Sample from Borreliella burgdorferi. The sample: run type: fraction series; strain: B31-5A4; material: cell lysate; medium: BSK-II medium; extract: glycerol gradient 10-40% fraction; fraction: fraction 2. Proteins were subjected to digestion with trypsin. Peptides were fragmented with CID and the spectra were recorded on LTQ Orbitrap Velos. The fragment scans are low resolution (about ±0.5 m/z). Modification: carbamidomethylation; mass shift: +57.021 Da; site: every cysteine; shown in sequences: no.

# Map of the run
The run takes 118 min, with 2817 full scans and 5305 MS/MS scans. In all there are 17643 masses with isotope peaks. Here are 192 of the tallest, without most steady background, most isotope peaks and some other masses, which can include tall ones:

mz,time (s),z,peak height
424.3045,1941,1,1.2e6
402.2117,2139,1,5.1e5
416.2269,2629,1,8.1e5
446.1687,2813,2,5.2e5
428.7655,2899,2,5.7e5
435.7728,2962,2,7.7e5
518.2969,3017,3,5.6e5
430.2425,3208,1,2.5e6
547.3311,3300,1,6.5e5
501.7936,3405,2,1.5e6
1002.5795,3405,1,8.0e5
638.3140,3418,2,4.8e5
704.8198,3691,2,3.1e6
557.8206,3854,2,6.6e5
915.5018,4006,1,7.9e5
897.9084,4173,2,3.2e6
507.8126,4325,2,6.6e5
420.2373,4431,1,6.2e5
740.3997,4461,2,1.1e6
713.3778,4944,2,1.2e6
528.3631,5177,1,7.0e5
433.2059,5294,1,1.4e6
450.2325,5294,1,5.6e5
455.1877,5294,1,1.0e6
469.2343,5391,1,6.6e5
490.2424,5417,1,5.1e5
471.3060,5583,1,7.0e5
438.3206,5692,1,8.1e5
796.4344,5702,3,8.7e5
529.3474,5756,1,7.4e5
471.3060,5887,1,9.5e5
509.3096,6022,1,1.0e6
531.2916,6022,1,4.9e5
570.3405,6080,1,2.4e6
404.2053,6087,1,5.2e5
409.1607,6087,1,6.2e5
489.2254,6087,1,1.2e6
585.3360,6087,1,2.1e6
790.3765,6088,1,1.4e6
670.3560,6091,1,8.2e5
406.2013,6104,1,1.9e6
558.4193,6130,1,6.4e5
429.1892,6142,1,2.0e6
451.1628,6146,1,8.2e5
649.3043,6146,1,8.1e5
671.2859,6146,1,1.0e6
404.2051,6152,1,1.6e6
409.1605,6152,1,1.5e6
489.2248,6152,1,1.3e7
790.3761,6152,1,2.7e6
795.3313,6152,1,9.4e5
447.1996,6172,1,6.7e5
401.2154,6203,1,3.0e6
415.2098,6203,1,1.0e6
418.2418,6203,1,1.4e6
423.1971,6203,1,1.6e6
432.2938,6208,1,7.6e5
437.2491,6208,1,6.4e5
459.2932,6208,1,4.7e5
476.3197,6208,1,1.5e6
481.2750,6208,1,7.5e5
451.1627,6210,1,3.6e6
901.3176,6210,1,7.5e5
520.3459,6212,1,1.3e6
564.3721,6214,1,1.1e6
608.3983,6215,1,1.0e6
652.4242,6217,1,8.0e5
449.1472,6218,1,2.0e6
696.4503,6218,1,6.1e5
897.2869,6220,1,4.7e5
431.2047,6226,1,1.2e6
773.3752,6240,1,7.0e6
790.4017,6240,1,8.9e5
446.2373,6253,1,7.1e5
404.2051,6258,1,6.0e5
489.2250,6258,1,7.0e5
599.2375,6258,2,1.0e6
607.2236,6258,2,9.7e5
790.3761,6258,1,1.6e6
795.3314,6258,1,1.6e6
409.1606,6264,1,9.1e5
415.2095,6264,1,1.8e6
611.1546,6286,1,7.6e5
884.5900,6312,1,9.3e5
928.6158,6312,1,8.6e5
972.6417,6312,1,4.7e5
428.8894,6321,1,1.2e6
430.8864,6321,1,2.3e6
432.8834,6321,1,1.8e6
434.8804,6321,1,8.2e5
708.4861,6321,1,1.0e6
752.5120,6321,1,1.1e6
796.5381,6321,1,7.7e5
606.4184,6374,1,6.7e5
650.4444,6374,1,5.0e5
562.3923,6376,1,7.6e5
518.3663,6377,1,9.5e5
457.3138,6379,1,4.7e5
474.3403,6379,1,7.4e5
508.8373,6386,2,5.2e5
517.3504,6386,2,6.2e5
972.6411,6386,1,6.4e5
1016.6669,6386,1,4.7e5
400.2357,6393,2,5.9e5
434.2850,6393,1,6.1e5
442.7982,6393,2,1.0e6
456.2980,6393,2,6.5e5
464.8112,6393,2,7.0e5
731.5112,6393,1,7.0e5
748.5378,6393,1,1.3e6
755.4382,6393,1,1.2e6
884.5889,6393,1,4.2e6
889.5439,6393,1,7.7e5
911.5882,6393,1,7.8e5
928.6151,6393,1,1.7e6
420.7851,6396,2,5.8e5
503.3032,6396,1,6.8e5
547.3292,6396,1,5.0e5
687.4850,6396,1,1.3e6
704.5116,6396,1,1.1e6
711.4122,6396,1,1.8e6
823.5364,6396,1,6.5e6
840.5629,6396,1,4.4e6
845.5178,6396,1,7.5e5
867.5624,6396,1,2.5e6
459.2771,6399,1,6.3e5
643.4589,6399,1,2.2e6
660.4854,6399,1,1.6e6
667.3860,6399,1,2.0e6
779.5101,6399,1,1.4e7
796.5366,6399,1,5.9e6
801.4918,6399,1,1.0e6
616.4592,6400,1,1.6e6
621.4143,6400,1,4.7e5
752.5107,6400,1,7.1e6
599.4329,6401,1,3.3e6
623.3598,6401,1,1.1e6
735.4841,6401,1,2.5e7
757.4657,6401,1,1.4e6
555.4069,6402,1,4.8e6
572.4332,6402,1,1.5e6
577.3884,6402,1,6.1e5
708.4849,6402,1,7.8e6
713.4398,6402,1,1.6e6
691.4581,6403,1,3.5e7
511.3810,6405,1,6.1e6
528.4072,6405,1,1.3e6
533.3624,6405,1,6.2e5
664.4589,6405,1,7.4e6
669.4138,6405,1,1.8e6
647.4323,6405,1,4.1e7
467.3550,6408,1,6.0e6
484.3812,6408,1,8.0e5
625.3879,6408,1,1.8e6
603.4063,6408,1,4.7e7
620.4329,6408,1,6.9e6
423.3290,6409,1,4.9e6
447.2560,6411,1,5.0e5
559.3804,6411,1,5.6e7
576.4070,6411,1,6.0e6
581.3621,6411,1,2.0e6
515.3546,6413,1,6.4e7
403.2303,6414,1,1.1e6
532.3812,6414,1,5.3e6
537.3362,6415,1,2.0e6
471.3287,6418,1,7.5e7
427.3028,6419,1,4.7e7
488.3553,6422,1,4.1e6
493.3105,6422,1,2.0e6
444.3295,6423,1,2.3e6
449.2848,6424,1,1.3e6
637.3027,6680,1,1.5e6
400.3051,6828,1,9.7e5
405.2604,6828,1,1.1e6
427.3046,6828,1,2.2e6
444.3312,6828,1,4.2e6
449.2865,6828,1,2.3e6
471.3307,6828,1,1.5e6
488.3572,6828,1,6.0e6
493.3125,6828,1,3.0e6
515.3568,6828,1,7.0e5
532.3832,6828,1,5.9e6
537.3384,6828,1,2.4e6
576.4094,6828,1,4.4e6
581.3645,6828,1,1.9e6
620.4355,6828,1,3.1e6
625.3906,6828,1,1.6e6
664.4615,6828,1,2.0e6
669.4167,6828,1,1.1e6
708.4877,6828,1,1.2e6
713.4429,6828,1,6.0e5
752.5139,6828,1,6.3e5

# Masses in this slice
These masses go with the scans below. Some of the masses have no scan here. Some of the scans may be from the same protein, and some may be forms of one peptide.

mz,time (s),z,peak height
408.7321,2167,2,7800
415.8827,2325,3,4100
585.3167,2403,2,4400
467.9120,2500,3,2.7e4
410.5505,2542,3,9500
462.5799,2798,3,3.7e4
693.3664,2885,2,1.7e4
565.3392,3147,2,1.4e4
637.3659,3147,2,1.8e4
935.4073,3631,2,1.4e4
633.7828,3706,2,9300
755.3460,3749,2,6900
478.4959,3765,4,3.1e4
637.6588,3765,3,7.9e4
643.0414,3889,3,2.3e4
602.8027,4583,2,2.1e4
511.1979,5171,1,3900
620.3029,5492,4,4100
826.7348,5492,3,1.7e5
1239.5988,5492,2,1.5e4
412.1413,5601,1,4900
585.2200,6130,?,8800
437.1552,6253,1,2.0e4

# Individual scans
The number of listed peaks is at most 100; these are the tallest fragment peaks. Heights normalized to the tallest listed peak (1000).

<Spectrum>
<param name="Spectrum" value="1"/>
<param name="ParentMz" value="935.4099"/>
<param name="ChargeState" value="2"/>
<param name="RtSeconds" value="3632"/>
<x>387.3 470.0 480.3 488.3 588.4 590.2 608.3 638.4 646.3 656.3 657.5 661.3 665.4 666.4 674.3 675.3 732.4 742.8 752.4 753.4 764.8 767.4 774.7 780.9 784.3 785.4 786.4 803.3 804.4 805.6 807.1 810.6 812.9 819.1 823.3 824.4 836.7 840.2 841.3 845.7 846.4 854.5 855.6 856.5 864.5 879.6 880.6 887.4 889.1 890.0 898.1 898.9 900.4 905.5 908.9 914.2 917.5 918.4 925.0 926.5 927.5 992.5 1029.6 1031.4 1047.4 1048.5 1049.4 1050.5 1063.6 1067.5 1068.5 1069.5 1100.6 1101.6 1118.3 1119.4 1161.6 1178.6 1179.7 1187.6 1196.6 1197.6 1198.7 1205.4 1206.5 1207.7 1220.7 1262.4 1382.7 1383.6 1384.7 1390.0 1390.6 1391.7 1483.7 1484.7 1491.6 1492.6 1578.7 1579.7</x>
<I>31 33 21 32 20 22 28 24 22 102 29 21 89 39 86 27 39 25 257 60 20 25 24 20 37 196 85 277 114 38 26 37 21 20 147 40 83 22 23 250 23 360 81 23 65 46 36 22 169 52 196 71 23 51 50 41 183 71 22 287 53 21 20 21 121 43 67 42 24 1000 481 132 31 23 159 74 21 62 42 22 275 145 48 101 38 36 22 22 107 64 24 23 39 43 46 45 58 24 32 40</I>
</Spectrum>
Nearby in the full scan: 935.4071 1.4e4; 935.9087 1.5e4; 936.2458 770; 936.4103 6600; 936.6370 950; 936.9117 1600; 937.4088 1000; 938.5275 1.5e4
Interpreted peaks: {"y5": 480.3, "y6": 608.3, "y7": 665.4, "y8": 752.4, "y9": 823.3, "y11": 1067.5, "y12": 1196.6, "y13": 1382.7, "y14": 1483.7, "b5": 488.3, "b6": 674.3, "b7": 803.3, "b8": 900.4, "b9": 1047.4, "b11": 1205.4, "b13": 1390.6, "b14": 1491.6, "b15": 1578.7, "b16++": 854.5, "b17++": 898.1, "y11-H2O": 1049.4, "y12-H2O": 1178.6, "b6-H2O": 656.3, "b7-H2O": 785.4, "b9-H2O": 1029.6, "b17-H2O++": 889.1, "a6": 646.3, "precursor-H2O++": 926.5, "b6-H2O iso1": 657.5, "y7 iso1": 666.4, "b6 iso1": 675.3, "y8 iso1": 753.4, "b7-H2O iso1": 786.4, "b7 iso1": 804.4, "y9 iso1": 824.4, "b9 iso1": 1048.5, "y11 iso1": 1068.5, "y12-H2O iso1": 1179.7, "y12 iso1": 1197.6, "b11 iso1": 1206.5, "y13 iso1": 1383.6, "y14 iso1": 1484.7, "b14 iso1": 1492.6, "b15 iso1": 1579.7}
Ranked matches:
1. AADETWEPFASGKTSESG [confident]

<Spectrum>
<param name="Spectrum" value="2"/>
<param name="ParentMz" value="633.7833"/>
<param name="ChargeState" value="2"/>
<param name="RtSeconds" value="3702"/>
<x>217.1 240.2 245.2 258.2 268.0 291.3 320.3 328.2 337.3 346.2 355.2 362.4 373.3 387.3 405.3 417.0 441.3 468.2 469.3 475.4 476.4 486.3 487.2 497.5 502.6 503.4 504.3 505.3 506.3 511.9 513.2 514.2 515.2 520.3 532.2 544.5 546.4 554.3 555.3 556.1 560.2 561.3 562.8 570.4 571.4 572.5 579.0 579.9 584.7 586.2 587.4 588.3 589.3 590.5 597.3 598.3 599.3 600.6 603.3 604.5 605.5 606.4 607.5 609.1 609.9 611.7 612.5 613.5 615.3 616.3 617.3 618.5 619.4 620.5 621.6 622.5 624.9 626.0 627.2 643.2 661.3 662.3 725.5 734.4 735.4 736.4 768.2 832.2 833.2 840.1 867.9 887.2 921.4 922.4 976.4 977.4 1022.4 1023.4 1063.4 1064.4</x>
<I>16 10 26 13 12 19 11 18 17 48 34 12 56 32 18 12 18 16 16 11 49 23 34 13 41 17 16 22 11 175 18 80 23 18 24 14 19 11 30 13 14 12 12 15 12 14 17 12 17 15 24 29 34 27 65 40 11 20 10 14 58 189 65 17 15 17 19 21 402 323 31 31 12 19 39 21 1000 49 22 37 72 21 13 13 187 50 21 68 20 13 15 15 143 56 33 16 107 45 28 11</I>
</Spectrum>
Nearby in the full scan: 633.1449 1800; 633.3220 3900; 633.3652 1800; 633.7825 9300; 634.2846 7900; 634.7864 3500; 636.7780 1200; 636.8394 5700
Interpreted peaks: {"y6": 606.4, "y7": 735.4, "y8": 921.4, "y9": 1022.4, "y9++": 511.9, "b2": 245.2, "b3": 346.2, "b4": 532.2, "b5": 661.3, "b8": 976.4, "b9": 1063.4, "y6-H2O": 588.3, "y6-NH3": 589.3, "b4-H2O": 514.2, "b5-H2O": 643.2, "precursor-H2O++": 624.9, "b4-H2O iso1": 515.2, "y6 iso1": 607.5, "b5 iso1": 662.3, "y7 iso1": 736.4, "y8 iso1": 922.4, "b8 iso1": 977.4, "y9 iso1": 1023.4, "b9 iso1": 1064.4}
Ranked matches:
1. DETWEPFASGK [confident]

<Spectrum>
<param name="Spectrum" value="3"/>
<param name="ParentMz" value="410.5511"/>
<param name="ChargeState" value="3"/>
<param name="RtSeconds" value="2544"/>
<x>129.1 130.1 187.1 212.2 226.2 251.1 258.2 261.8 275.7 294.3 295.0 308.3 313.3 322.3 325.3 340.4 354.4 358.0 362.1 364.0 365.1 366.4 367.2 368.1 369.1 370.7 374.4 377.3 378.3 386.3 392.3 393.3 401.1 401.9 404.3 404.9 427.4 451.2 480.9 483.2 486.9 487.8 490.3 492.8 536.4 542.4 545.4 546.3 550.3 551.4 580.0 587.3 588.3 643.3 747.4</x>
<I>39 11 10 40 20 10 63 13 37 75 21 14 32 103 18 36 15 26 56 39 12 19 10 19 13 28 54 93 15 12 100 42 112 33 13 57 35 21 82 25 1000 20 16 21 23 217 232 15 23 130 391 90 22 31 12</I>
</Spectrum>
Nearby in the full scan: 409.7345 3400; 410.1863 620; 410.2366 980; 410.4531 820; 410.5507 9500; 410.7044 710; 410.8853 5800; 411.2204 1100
Interpreted peaks: {"y3": 377.3, "y5": 587.3, "y5++": 294.3, "y6++": 374.4, "y8++": 486.9, "y9++": 551.4, "y10++": 580.0, "b3": 258.2, "b5": 483.2, "b6": 643.3, "b6++": 322.3, "b7++": 370.7, "b8++": 427.4, "b9++": 492.8, "b10++ or y9-H2O++": 542.4, "y3 iso1": 378.3, "y5 iso1": 588.3}
Ranked matches:
1. AGEPKCPLMVK [confident]

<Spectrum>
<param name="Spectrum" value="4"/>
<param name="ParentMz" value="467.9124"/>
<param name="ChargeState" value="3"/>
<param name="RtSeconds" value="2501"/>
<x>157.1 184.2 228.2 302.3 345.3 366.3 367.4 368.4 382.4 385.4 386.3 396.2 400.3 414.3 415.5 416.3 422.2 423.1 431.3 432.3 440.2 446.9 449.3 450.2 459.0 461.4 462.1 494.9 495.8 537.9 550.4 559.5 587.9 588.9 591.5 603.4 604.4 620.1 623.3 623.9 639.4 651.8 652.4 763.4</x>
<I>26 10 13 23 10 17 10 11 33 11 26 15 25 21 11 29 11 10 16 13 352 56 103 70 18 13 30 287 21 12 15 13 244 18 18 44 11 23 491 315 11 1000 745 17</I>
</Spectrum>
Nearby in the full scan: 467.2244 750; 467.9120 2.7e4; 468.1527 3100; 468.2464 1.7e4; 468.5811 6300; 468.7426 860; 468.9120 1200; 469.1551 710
Interpreted peaks: {"y5": 603.4, "y5++": 302.3, "y6++": 382.4, "y8++": 494.9, "y10++": 587.9, "y11++": 623.3, "y12++": 651.8, "b2": 157.1, "b5": 414.3, "b8++": 400.3, "precursor-H2O+++": 462.1, "y5 iso1": 604.4}
Ranked matches:
1. VGAGEPKCPLM[+15.9949]VK [confident]

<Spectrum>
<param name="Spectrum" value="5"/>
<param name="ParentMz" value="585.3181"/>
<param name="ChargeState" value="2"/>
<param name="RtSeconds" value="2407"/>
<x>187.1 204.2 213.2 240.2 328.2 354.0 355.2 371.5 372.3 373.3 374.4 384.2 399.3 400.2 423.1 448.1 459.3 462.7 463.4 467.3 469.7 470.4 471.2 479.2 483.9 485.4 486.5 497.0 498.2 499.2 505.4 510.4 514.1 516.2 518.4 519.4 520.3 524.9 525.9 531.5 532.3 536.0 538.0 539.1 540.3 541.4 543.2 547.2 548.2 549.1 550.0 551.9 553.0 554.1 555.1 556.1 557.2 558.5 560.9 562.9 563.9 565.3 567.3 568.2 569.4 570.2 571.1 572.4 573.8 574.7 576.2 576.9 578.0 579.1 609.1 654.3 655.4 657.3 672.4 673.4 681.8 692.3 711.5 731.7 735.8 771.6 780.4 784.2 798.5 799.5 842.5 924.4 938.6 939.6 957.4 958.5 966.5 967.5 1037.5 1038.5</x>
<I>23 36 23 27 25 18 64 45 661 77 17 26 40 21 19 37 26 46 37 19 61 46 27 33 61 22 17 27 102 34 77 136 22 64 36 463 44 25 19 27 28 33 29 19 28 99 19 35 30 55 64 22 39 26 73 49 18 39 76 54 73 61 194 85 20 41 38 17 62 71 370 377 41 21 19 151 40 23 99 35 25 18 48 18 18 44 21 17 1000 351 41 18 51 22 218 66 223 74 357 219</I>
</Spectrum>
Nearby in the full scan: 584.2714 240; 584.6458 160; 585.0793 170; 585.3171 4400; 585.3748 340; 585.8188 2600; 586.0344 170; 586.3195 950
Interpreted peaks: {"y2": 204.2, "y4": 372.3, "y5": 459.3, "y6": 516.2, "y7": 672.4, "y9": 842.5, "y10": 957.4, "b2": 213.2, "b3": 328.2, "b4": 399.3, "b5": 498.2, "b6": 654.3, "b7": 711.5, "b8": 798.5, "b10": 966.5, "b11": 1037.5, "b11++": 519.4, "y2-NH3": 187.1, "b8-H2O": 780.4, "b11-H2O++": 510.4, "precursor-H2O++": 576.2, "y4 iso1": 373.3, "b6 iso1": 655.4, "y7 iso1": 673.4, "b8 iso1": 799.5, "y10 iso1": 958.5, "b10 iso1": 967.5, "b11 iso1": 1038.5}
Ranked matches:
1. VLDAVRGSPAAN [confident]

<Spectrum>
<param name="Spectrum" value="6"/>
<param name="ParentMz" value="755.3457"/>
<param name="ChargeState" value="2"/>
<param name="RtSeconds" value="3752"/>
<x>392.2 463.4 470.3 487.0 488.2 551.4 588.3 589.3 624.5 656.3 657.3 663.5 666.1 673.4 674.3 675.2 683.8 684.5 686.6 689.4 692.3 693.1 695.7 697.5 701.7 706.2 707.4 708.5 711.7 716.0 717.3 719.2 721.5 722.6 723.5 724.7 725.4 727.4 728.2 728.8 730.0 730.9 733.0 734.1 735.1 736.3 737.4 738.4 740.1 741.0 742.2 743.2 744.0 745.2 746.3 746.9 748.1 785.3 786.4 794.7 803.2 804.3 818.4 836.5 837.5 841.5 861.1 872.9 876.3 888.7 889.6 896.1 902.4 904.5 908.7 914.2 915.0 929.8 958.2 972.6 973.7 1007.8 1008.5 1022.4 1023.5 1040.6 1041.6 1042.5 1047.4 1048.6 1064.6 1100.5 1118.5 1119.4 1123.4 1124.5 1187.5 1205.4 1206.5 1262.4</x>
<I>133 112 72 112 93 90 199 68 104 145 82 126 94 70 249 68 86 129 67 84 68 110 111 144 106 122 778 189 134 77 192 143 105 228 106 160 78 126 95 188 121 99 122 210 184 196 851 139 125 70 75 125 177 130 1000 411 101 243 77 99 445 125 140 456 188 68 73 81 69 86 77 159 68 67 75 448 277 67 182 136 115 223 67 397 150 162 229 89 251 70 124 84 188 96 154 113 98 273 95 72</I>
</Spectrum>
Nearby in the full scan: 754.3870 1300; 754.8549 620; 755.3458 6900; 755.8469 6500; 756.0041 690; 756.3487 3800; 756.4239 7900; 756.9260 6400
Compared with scan 1, the neutral mass is about 360.13 Da lighter. Recurring here: scan 1's b6, b7, b9 and b11. Moved by the same mass: scan 1's y8 to 392.2 (y4 here), y9 to 463.4 (y5 here), y11 to 707.4 (y7 here), y12 to 836.5 (y8 here), y13 to 1022.4 (y9 here).
Interpreted peaks: {"y4": 392.2, "y5": 463.4, "y7": 707.4, "y8": 836.5, "y9": 1022.4, "y10": 1123.4, "y12++": 684.5, "b6": 674.3, "b7": 803.2, "b9": 1047.4, "b10": 1118.5, "b11": 1205.4, "b12": 1262.4, "b5-H2O": 470.3, "b6-H2O": 656.3, "b7-H2O": 785.3, "b10-H2O": 1100.5, "b11-H2O": 1187.5, "precursor-H2O++": 746.3, "b6-H2O iso1": 657.3, "b6 iso1": 675.2, "y7 iso1": 708.5, "b7-H2O iso1": 786.4, "b7 iso1": 804.3, "y8 iso1": 837.5, "y9 iso1": 1023.5, "b10 iso1": 1119.4, "y10 iso1": 1124.5, "b11 iso1": 1206.5}
Ranked matches:
1. AADETWEPFASGKT [confident]

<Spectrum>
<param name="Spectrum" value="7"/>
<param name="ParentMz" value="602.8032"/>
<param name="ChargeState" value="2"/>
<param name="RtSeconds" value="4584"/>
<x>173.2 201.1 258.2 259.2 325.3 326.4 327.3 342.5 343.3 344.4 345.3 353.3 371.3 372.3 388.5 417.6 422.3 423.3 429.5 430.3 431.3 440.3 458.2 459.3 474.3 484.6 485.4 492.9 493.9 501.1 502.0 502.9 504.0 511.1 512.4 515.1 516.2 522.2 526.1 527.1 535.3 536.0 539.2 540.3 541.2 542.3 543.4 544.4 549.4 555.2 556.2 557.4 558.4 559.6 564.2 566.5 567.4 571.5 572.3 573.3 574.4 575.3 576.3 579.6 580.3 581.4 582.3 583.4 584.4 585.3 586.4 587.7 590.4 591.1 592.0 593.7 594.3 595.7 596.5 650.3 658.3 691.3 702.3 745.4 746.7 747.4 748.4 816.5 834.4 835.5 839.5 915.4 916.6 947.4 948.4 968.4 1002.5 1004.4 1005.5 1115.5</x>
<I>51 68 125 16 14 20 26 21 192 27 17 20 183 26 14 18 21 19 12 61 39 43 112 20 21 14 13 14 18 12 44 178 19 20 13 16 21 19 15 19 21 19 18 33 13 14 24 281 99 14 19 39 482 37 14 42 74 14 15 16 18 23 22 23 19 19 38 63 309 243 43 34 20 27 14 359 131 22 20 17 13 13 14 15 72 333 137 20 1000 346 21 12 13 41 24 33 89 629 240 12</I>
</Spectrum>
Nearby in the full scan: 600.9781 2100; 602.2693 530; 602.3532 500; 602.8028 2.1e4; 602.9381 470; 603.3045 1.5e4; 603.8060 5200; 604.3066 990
Interpreted peaks: {"y6": 747.4, "y7": 834.4, "y8": 947.4, "y8++": 474.3, "y9": 1004.4, "y9++": 502.9, "b2": 201.1, "b3": 258.2, "b4": 371.3, "b5": 458.2, "b8": 839.5, "b9": 968.4, "b10++": 558.4, "b5-H2O": 440.3, "b10-H2O++": 549.4, "a2": 173.2, "a4": 343.3, "a5": 430.3, "precursor-H2O++": 593.7, "b4 iso1": 372.3, "b5 iso1": 459.3, "y6 iso1": 748.4, "y7 iso1": 835.5, "y8 iso1": 948.4, "y9 iso1": 1005.5}
Ranked matches:
1. SLGISPFHEFA [confident]

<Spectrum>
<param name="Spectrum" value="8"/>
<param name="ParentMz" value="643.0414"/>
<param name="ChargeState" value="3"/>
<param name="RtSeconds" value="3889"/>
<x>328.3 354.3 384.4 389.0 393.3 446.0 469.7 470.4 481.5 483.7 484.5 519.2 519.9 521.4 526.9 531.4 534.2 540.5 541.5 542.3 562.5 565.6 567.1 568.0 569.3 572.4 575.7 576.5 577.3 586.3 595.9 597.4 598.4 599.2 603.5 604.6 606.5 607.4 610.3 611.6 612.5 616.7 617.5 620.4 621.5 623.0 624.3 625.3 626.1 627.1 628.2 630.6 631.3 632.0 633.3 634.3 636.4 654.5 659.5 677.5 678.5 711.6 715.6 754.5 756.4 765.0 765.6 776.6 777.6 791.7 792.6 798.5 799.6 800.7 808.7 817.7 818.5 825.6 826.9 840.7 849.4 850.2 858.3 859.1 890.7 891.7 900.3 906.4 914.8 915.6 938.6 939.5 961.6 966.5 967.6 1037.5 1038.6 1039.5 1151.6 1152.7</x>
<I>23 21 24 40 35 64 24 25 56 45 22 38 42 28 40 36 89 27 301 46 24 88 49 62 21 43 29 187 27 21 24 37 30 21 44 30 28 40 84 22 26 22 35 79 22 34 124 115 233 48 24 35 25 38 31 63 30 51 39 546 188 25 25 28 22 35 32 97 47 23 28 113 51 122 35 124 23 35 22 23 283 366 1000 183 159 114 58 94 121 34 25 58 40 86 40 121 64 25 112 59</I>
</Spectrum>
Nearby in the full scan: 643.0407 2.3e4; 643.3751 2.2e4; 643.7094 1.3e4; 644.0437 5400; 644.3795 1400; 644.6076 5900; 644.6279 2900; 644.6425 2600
Compared with scan 5, the neutral mass is about 757.48 Da heavier. Recurring here: that scan's b8, b10 and b11. Moved by the same mass: scan 5's y2 to 961.6 (y9 here).
Interpreted peaks: {"y3": 393.3, "y4": 521.4, "y5": 620.4, "y6": 677.5, "y7": 776.6, "y8": 890.7, "y9": 961.6, "y11++": 565.6, "y15++": 765.0, "y16++": 800.7, "y16+++": 534.2, "y17++": 858.3, "y18++": 914.8, "y18+++": 610.3, "b8": 798.5, "b10": 966.5, "b11": 1037.5, "b12": 1151.6, "b12++": 576.5, "b13++": 626.1, "b17++": 817.7, "y6-H2O": 659.5, "b6-H2O": 636.4, "y5 iso1": 621.5, "y6 iso1": 678.5, "y7 iso1": 777.6, "b8 iso1": 799.6, "y8 iso1": 891.7, "b10 iso1": 967.6, "b11 iso1": 1038.6, "b12 iso1": 1152.7}
Ranked matches:
1. VLDAVRGSPAANVGVKVFK [confident]

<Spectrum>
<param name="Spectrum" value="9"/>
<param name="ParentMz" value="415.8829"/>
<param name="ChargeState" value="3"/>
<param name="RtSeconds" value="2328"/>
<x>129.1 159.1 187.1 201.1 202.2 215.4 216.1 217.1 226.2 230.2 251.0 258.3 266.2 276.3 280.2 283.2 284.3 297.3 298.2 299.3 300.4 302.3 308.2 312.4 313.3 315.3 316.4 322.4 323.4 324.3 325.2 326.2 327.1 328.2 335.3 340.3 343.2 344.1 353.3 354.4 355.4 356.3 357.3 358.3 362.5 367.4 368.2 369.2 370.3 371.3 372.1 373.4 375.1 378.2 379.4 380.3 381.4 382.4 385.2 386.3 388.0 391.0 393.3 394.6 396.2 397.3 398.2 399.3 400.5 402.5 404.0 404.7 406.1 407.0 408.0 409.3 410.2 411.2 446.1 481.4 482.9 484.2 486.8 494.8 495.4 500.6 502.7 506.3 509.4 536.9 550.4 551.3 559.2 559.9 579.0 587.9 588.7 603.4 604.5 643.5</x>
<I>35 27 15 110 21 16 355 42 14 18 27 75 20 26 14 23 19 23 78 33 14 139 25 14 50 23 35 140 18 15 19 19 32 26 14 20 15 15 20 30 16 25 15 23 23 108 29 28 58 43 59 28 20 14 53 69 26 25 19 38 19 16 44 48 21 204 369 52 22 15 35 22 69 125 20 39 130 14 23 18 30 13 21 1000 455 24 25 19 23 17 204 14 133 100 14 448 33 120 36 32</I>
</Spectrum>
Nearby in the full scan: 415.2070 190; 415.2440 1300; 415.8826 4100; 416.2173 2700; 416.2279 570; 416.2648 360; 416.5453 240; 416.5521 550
Relative to scan 3, the neutral mass is about 16.00 Da heavier. Recurring here: scan 3's b3 and b6++. Moved by the same mass, divided by the ion's charge: that scan's y3 to 393.3, y5 to 603.4, y5++ to 302.3, y8++ to 494.8, y9++ to 559.2.
Interpreted peaks: {"y3": 393.3, "y5": 603.4, "y5++": 302.3, "y8++": 494.8, "y9++": 559.2, "y10++": 587.9, "b3": 258.3, "b6++": 322.4, "b10++ or y9-H2O++": 550.4, "precursor-H2O+++": 410.2, "y5 iso1": 604.5}
Ranked matches:
1. AGEPKCPLM[+15.9949]VK [confident]

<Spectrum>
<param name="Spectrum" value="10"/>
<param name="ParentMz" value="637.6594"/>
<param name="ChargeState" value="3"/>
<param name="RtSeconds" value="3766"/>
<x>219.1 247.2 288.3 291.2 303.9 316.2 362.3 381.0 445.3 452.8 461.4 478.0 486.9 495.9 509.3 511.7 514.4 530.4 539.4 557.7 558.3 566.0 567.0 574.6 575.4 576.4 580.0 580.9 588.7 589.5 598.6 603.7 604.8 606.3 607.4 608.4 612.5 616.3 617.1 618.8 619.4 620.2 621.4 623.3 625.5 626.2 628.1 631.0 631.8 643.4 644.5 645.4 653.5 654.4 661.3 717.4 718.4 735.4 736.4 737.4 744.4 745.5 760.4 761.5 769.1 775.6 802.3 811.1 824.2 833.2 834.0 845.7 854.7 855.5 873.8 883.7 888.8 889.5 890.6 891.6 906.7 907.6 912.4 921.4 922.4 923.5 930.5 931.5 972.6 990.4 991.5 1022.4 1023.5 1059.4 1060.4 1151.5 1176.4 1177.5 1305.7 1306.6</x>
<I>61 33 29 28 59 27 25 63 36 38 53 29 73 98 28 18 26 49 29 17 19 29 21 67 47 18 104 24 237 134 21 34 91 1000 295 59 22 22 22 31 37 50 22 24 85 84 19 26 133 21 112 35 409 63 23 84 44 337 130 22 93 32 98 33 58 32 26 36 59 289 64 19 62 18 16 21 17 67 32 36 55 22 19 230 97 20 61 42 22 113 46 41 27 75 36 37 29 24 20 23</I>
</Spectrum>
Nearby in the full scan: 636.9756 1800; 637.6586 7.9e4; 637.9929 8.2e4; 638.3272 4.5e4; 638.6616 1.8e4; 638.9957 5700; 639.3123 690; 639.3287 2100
Compared with scan 2, this peptide measures about 644.40 Da heavier. Shared peaks include scan 2's y6, y7, y8 and y9. Moved by the same mass: scan 2's b2 to 889.5 (b8 here), b3 to 990.4 (b9 here), b5 to 1305.7 (b11 here).
Interpreted peaks: {"y3": 291.2, "y4": 362.3, "y5": 509.3, "y6": 606.3, "y7": 735.4, "y8": 921.4, "y8++": 461.4, "y9": 1022.4, "y10": 1151.5, "y14++": 769.1, "y15++": 833.2, "y16++": 906.7, "y16+++": 604.8, "b2": 247.2, "b7": 760.4, "b8": 889.5, "b8++": 445.3, "b9": 990.4, "b9++": 495.9, "b10++": 588.7, "b11": 1305.7, "b11++": 653.5, "b13++": 775.6, "y7-H2O": 717.4, "b10-H2O++": 580.0, "b11-H2O++": 644.5, "a2": 219.1, "precursor-H2O+++": 631.8, "y6 iso1": 607.4, "y7 iso1": 736.4, "b7 iso1": 761.5, "b8 iso1": 890.6, "y8 iso1": 922.4, "b9 iso1": 991.5, "y9 iso1": 1023.5}
Ranked matches:
1. VFKKAADETWEPFASGK [confident]

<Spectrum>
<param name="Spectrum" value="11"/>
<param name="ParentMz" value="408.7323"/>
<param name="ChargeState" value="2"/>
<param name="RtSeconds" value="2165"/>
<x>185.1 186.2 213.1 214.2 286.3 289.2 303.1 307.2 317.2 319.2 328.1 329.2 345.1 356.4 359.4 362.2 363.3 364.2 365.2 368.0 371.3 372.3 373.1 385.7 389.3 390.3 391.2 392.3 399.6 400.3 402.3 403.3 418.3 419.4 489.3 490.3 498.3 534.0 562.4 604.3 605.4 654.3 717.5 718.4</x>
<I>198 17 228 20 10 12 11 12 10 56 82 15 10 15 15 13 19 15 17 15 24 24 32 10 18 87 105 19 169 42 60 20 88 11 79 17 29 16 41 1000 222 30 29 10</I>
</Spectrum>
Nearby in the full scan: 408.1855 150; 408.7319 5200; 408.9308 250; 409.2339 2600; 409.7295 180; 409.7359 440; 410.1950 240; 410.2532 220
Against scan 5, the neutral mass is about 353.17 Da lighter. Recurring here: scan 5's b2, b3, b5 and b6. Moved by the same mass: that scan's y7 to 319.2 (y3 here), y9 to 489.3 (y5 here), y10 to 604.3 (y6 here).
Interpreted peaks: {"y3": 319.2, "y4": 418.3, "y5": 489.3, "y6": 604.3, "y7": 717.5, "b2": 213.1, "b3": 328.1, "b5": 498.3, "b6": 654.3, "a2": 185.1, "a4": 371.3, "precursor-H2O++": 399.6, "y4 iso1": 419.4, "y5 iso1": 490.3, "y6 iso1": 605.4, "y7 iso1": 718.4}
Ranked matches:
1. VLDAVRGS [confident]

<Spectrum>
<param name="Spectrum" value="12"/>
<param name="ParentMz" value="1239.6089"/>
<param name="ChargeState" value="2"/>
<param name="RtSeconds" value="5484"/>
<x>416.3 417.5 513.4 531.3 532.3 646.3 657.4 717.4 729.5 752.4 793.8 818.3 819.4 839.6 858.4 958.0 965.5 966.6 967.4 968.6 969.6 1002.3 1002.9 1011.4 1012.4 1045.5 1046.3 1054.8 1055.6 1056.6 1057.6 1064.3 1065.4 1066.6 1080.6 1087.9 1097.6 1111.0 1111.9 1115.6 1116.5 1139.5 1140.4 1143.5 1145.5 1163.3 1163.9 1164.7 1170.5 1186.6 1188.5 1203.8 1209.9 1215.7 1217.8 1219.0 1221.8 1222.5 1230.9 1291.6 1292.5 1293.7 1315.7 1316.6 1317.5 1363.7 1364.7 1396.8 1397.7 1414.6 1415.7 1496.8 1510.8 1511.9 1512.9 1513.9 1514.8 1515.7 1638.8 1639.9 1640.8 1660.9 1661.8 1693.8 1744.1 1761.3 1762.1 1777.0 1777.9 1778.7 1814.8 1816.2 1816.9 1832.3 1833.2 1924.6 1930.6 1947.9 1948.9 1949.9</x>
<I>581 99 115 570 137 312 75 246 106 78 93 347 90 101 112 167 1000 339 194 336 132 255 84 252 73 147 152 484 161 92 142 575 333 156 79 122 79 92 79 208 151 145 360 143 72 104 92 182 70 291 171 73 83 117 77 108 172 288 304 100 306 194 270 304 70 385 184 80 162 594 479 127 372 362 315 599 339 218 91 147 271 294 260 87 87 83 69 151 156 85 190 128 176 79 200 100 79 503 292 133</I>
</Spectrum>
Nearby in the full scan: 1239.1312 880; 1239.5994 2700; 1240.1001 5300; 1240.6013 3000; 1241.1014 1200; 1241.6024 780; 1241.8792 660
Compared with scan 7, this peptide measures about 1273.61 Da heavier. Shared peaks include scan 7's b8 and b9. Shifted by that mass, divided by the ion's charge: that scan's y8++ to 1111.0 (y20++ here), y9++ to 1139.5 (y21++ here).
Interpreted peaks: {"y4": 416.3, "y5": 531.3, "y6": 646.3, "y7": 717.4, "y8": 818.3, "y9": 965.5, "y10": 1064.3, "y12": 1292.5, "y13": 1363.7, "y14": 1510.8, "y15": 1639.9, "y16": 1777.0, "y19++": 1054.8, "y20++": 1111.0, "y21++": 1139.5, "b8": 839.6, "b9": 968.6, "b10": 1115.6, "b11": 1186.6, "b12": 1315.7, "b13": 1414.6, "b14": 1513.9, "b15": 1660.9, "b18": 1947.9, "y5-H2O": 513.4, "y11-H2O": 1145.5, "b10-H2O": 1097.6, "b13-H2O": 1396.8, "b16-H2O": 1744.1, "precursor-H2O++": 1230.9, "y5 iso1": 532.3, "y8 iso1": 819.4, "y9 iso1": 966.6, "b9 iso1": 969.6, "y10 iso1": 1065.4, "b10 iso1": 1116.5, "y13 iso1": 1364.7, "b13 iso1": 1415.7, "y14 iso1": 1511.9, "b14 iso1": 1514.8, "b15 iso1": 1661.8, "y16 iso1": 1777.9, "b18 iso1": 1948.9}
Ranked matches:
1. SLGISPFHEFAEVVFTAN[+0.9840]DSGPR [fairly confident]

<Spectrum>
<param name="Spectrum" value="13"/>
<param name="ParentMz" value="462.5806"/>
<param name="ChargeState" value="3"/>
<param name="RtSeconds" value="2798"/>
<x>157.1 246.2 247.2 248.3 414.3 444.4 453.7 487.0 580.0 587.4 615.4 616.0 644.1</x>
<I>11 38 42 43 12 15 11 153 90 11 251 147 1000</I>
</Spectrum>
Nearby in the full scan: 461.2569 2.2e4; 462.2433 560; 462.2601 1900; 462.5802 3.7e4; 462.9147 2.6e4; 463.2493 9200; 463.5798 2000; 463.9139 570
Relative to scan 4, the neutral mass is about 16.00 Da lighter. Recurring here: scan 4's b2 and b5. Moved by the same mass, divided by the ion's charge: that scan's y5 to 587.4, y8++ to 487.0, y10++ to 580.0, y11++ to 615.4, y12++ to 644.1.
Interpreted peaks: {"y2": 246.2, "y5": 587.4, "y8++": 487.0, "y10++": 580.0, "y11++": 615.4, "y12++": 644.1, "b2": 157.1, "b5": 414.3, "b6-H2O++": 247.2}
Ranked matches:
1. VGAGEPKCPLMVK [confident]

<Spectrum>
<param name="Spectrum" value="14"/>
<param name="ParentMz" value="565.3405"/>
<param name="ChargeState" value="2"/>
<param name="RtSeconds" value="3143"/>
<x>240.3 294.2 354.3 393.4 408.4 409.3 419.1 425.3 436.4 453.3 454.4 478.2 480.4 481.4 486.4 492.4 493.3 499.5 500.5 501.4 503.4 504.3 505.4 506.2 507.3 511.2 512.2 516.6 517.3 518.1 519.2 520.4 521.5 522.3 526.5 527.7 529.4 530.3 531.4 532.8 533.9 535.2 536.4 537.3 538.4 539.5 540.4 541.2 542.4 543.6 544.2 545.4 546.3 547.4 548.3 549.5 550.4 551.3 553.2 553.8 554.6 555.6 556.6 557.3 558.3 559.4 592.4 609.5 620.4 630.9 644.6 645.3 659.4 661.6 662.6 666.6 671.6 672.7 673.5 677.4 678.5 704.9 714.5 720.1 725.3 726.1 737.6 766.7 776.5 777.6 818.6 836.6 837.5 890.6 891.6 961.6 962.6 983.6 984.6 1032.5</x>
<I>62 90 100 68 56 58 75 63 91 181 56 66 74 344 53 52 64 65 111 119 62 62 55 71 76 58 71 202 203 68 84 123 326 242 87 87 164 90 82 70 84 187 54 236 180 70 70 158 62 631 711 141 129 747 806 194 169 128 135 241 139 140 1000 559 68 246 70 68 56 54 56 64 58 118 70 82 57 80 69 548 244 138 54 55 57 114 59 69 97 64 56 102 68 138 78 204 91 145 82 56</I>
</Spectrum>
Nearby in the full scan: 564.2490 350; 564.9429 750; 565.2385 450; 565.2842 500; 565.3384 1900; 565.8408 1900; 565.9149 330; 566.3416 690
Relative to scan 8, this peptide measures about 797.44 Da lighter. The peaks in common include scan 8's y3, y4, y5, y6, y7, y8 and y9. Moved by the same mass: scan 8's b11 to 240.3 (b3 here), b12 to 354.3 (b4 here).
Interpreted peaks: {"y2": 294.2, "y3": 393.4, "y4": 521.5, "y5": 620.4, "y6": 677.4, "y7": 776.5, "y8": 890.6, "y9": 961.6, "y9++": 481.4, "b3": 240.3, "b4": 354.3, "b5": 453.3, "b7": 609.5, "b8": 737.6, "b9": 836.6, "b10": 983.6, "y4-H2O": 503.4, "b6-NH3": 493.3, "b9-H2O": 818.6, "precursor-H2O++": 556.6, "b5 iso1": 454.4, "y6 iso1": 678.5, "b9 iso1": 837.5, "y8 iso1": 891.6, "y9 iso1": 962.6, "b10 iso1": 984.6}
Ranked matches:
1. PAANVGVKVFK [confident]

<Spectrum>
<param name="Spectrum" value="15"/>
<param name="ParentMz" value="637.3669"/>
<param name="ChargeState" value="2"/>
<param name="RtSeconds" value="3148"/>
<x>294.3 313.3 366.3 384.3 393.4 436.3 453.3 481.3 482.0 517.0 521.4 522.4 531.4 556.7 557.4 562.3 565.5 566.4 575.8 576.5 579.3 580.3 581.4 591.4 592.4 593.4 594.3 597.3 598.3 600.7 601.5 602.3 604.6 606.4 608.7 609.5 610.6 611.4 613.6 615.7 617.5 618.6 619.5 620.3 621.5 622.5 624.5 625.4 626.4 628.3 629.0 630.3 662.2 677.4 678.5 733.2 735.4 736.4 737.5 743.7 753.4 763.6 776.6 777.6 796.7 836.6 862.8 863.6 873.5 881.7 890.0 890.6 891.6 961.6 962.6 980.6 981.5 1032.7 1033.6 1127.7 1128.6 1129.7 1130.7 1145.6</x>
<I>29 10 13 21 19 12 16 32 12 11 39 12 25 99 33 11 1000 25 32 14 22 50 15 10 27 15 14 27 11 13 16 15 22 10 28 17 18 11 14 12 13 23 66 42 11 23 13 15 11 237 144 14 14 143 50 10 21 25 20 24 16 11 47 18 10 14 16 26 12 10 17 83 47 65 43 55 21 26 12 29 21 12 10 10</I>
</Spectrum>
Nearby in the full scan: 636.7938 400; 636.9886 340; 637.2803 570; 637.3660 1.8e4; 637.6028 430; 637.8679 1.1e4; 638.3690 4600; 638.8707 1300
Relative to scan 14, the neutral mass is about 144.05 Da heavier. The two peak together, so the shorter may have broken off the longer in the ion source. Recurring here: that scan's y2, y4, y6, y7, y8 and y9. Moved by the same mass: scan 14's b3 to 384.3 (b5 here), b5 to 597.3 (b7 here), b9 to 980.6 (b11 here), b10 to 1127.7 (b12 here).
Interpreted peaks: {"y2": 294.3, "y4": 521.4, "y6": 677.4, "y7": 776.6, "y8": 890.6, "y9": 961.6, "y10": 1032.7, "y11++": 565.5, "b5": 384.3, "b7": 597.3, "b11": 980.6, "b12": 1127.7, "b7-H2O": 579.3, "b7-NH3": 580.3, "b9-H2O": 735.4, "b9-NH3": 736.4, "b10-H2O": 863.6, "precursor-H2O++": 628.3, "y4 iso1": 522.4, "b7-NH3 iso1": 581.4, "b7 iso1": 598.3, "y6 iso1": 678.5, "y7 iso1": 777.6, "y8 iso1": 891.6, "b11 iso1": 981.5, "y10 iso1": 1033.6, "b12 iso1": 1128.6}
Ranked matches:
1. GSPAANVGVKVFK [confident]

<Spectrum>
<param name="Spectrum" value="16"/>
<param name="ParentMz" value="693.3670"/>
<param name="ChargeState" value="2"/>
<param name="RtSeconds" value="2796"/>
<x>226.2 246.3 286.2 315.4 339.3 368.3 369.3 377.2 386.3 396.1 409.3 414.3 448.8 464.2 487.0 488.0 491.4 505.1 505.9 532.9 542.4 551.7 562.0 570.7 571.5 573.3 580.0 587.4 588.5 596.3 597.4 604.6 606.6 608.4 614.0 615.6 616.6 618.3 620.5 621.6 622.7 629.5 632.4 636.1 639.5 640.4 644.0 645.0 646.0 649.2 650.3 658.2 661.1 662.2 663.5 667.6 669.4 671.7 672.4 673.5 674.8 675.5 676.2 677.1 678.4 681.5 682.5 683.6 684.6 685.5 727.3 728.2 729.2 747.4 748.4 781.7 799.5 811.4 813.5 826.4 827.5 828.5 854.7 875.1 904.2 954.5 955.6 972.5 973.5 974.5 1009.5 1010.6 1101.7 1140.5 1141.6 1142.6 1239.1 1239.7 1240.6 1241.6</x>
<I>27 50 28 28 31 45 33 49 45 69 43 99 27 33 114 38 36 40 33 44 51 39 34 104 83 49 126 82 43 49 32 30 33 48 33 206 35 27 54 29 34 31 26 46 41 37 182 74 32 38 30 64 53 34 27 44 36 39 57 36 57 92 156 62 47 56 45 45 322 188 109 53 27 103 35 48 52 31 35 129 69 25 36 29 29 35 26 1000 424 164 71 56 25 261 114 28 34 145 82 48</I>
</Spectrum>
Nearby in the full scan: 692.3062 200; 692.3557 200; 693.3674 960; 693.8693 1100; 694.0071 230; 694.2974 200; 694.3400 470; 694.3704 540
The same neutral mass as scan 13, at another charge and at about the same time. Recurring here: that scan's b5, y2, y5, y8++, y10++, y11++ and y12++.
Interpreted peaks: {"y2": 246.3, "y3": 377.2, "y5": 587.4, "y6": 747.4, "y8": 972.5, "y8++": 487.0, "y9": 1101.7, "y10++": 580.0, "y11++": 615.6, "y12++": 644.0, "b5": 414.3, "b7": 639.5, "b8": 799.5, "b10": 1009.5, "b11": 1140.5, "b12": 1239.7, "b5-H2O": 396.1, "precursor-H2O++": 684.6, "y6 iso1": 748.4, "y8 iso1": 973.5, "b10 iso1": 1010.6, "b11 iso1": 1141.6, "b12 iso1": 1240.6}
Ranked matches:
1. VGAGEPKCPLMVK [confident]

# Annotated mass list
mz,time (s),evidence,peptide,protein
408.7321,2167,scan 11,VLDAVRGS,"TTR of Bos taurus, a contaminant"
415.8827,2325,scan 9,AGEPKCPLM[+15.9949]VK,"TTR of Bos taurus, a contaminant"
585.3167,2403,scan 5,VLDAVRGSPAAN,"TTR of Bos taurus, a contaminant"
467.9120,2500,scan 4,VGAGEPKCPLM[+15.9949]VK,"TTR of Bos taurus, a contaminant"
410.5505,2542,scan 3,AGEPKCPLMVK,"TTR of Bos taurus, a contaminant"
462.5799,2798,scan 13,VGAGEPKCPLMVK,"TTR of Bos taurus, a contaminant"
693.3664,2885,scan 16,VGAGEPKCPLMVK,"TTR of Bos taurus, a contaminant"
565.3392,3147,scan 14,PAANVGVKVFK,"TTR of Bos taurus, a contaminant"
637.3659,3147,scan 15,GSPAANVGVKVFK,"TTR of Bos taurus, a contaminant"
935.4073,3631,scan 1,AADETWEPFASGKTSESG,"TTR of Bos taurus, a contaminant"
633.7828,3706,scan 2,DETWEPFASGK,"TTR of Bos taurus, a contaminant"
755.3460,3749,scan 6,AADETWEPFASGKT,"TTR of Bos taurus, a contaminant"
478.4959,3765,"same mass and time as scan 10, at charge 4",VFKKAADETWEPFASGK,"TTR of Bos taurus, a contaminant"
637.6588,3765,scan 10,VFKKAADETWEPFASGK,"TTR of Bos taurus, a contaminant"
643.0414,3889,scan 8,VLDAVRGSPAANVGVKVFK,"TTR of Bos taurus, a contaminant"
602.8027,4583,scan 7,SLGISPFHEFA,"TTR of Bos taurus, a contaminant"
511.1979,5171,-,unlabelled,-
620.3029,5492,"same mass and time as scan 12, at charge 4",SLGISPFHEFAEVVFTAN[+0.9840]DSGPR,"TTR of Bos taurus, a contaminant"
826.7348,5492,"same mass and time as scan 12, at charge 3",SLGISPFHEFAEVVFTAN[+0.9840]DSGPR,"TTR of Bos taurus, a contaminant"
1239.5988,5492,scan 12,SLGISPFHEFAEVVFTAN[+0.9840]DSGPR,"TTR of Bos taurus, a contaminant"
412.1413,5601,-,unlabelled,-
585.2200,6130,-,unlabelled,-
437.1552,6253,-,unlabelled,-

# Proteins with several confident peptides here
- Scans 1, 2, 3, 4, 5, 6, 7, 8, 9, 10, 11, 12, 13, 14, 15 and 16: 13 peptides of Transthyretin (TTR, O46375, Bos taurus), a common contaminant. These scans cover residues 23-73 and 101-123 of its 147 residues.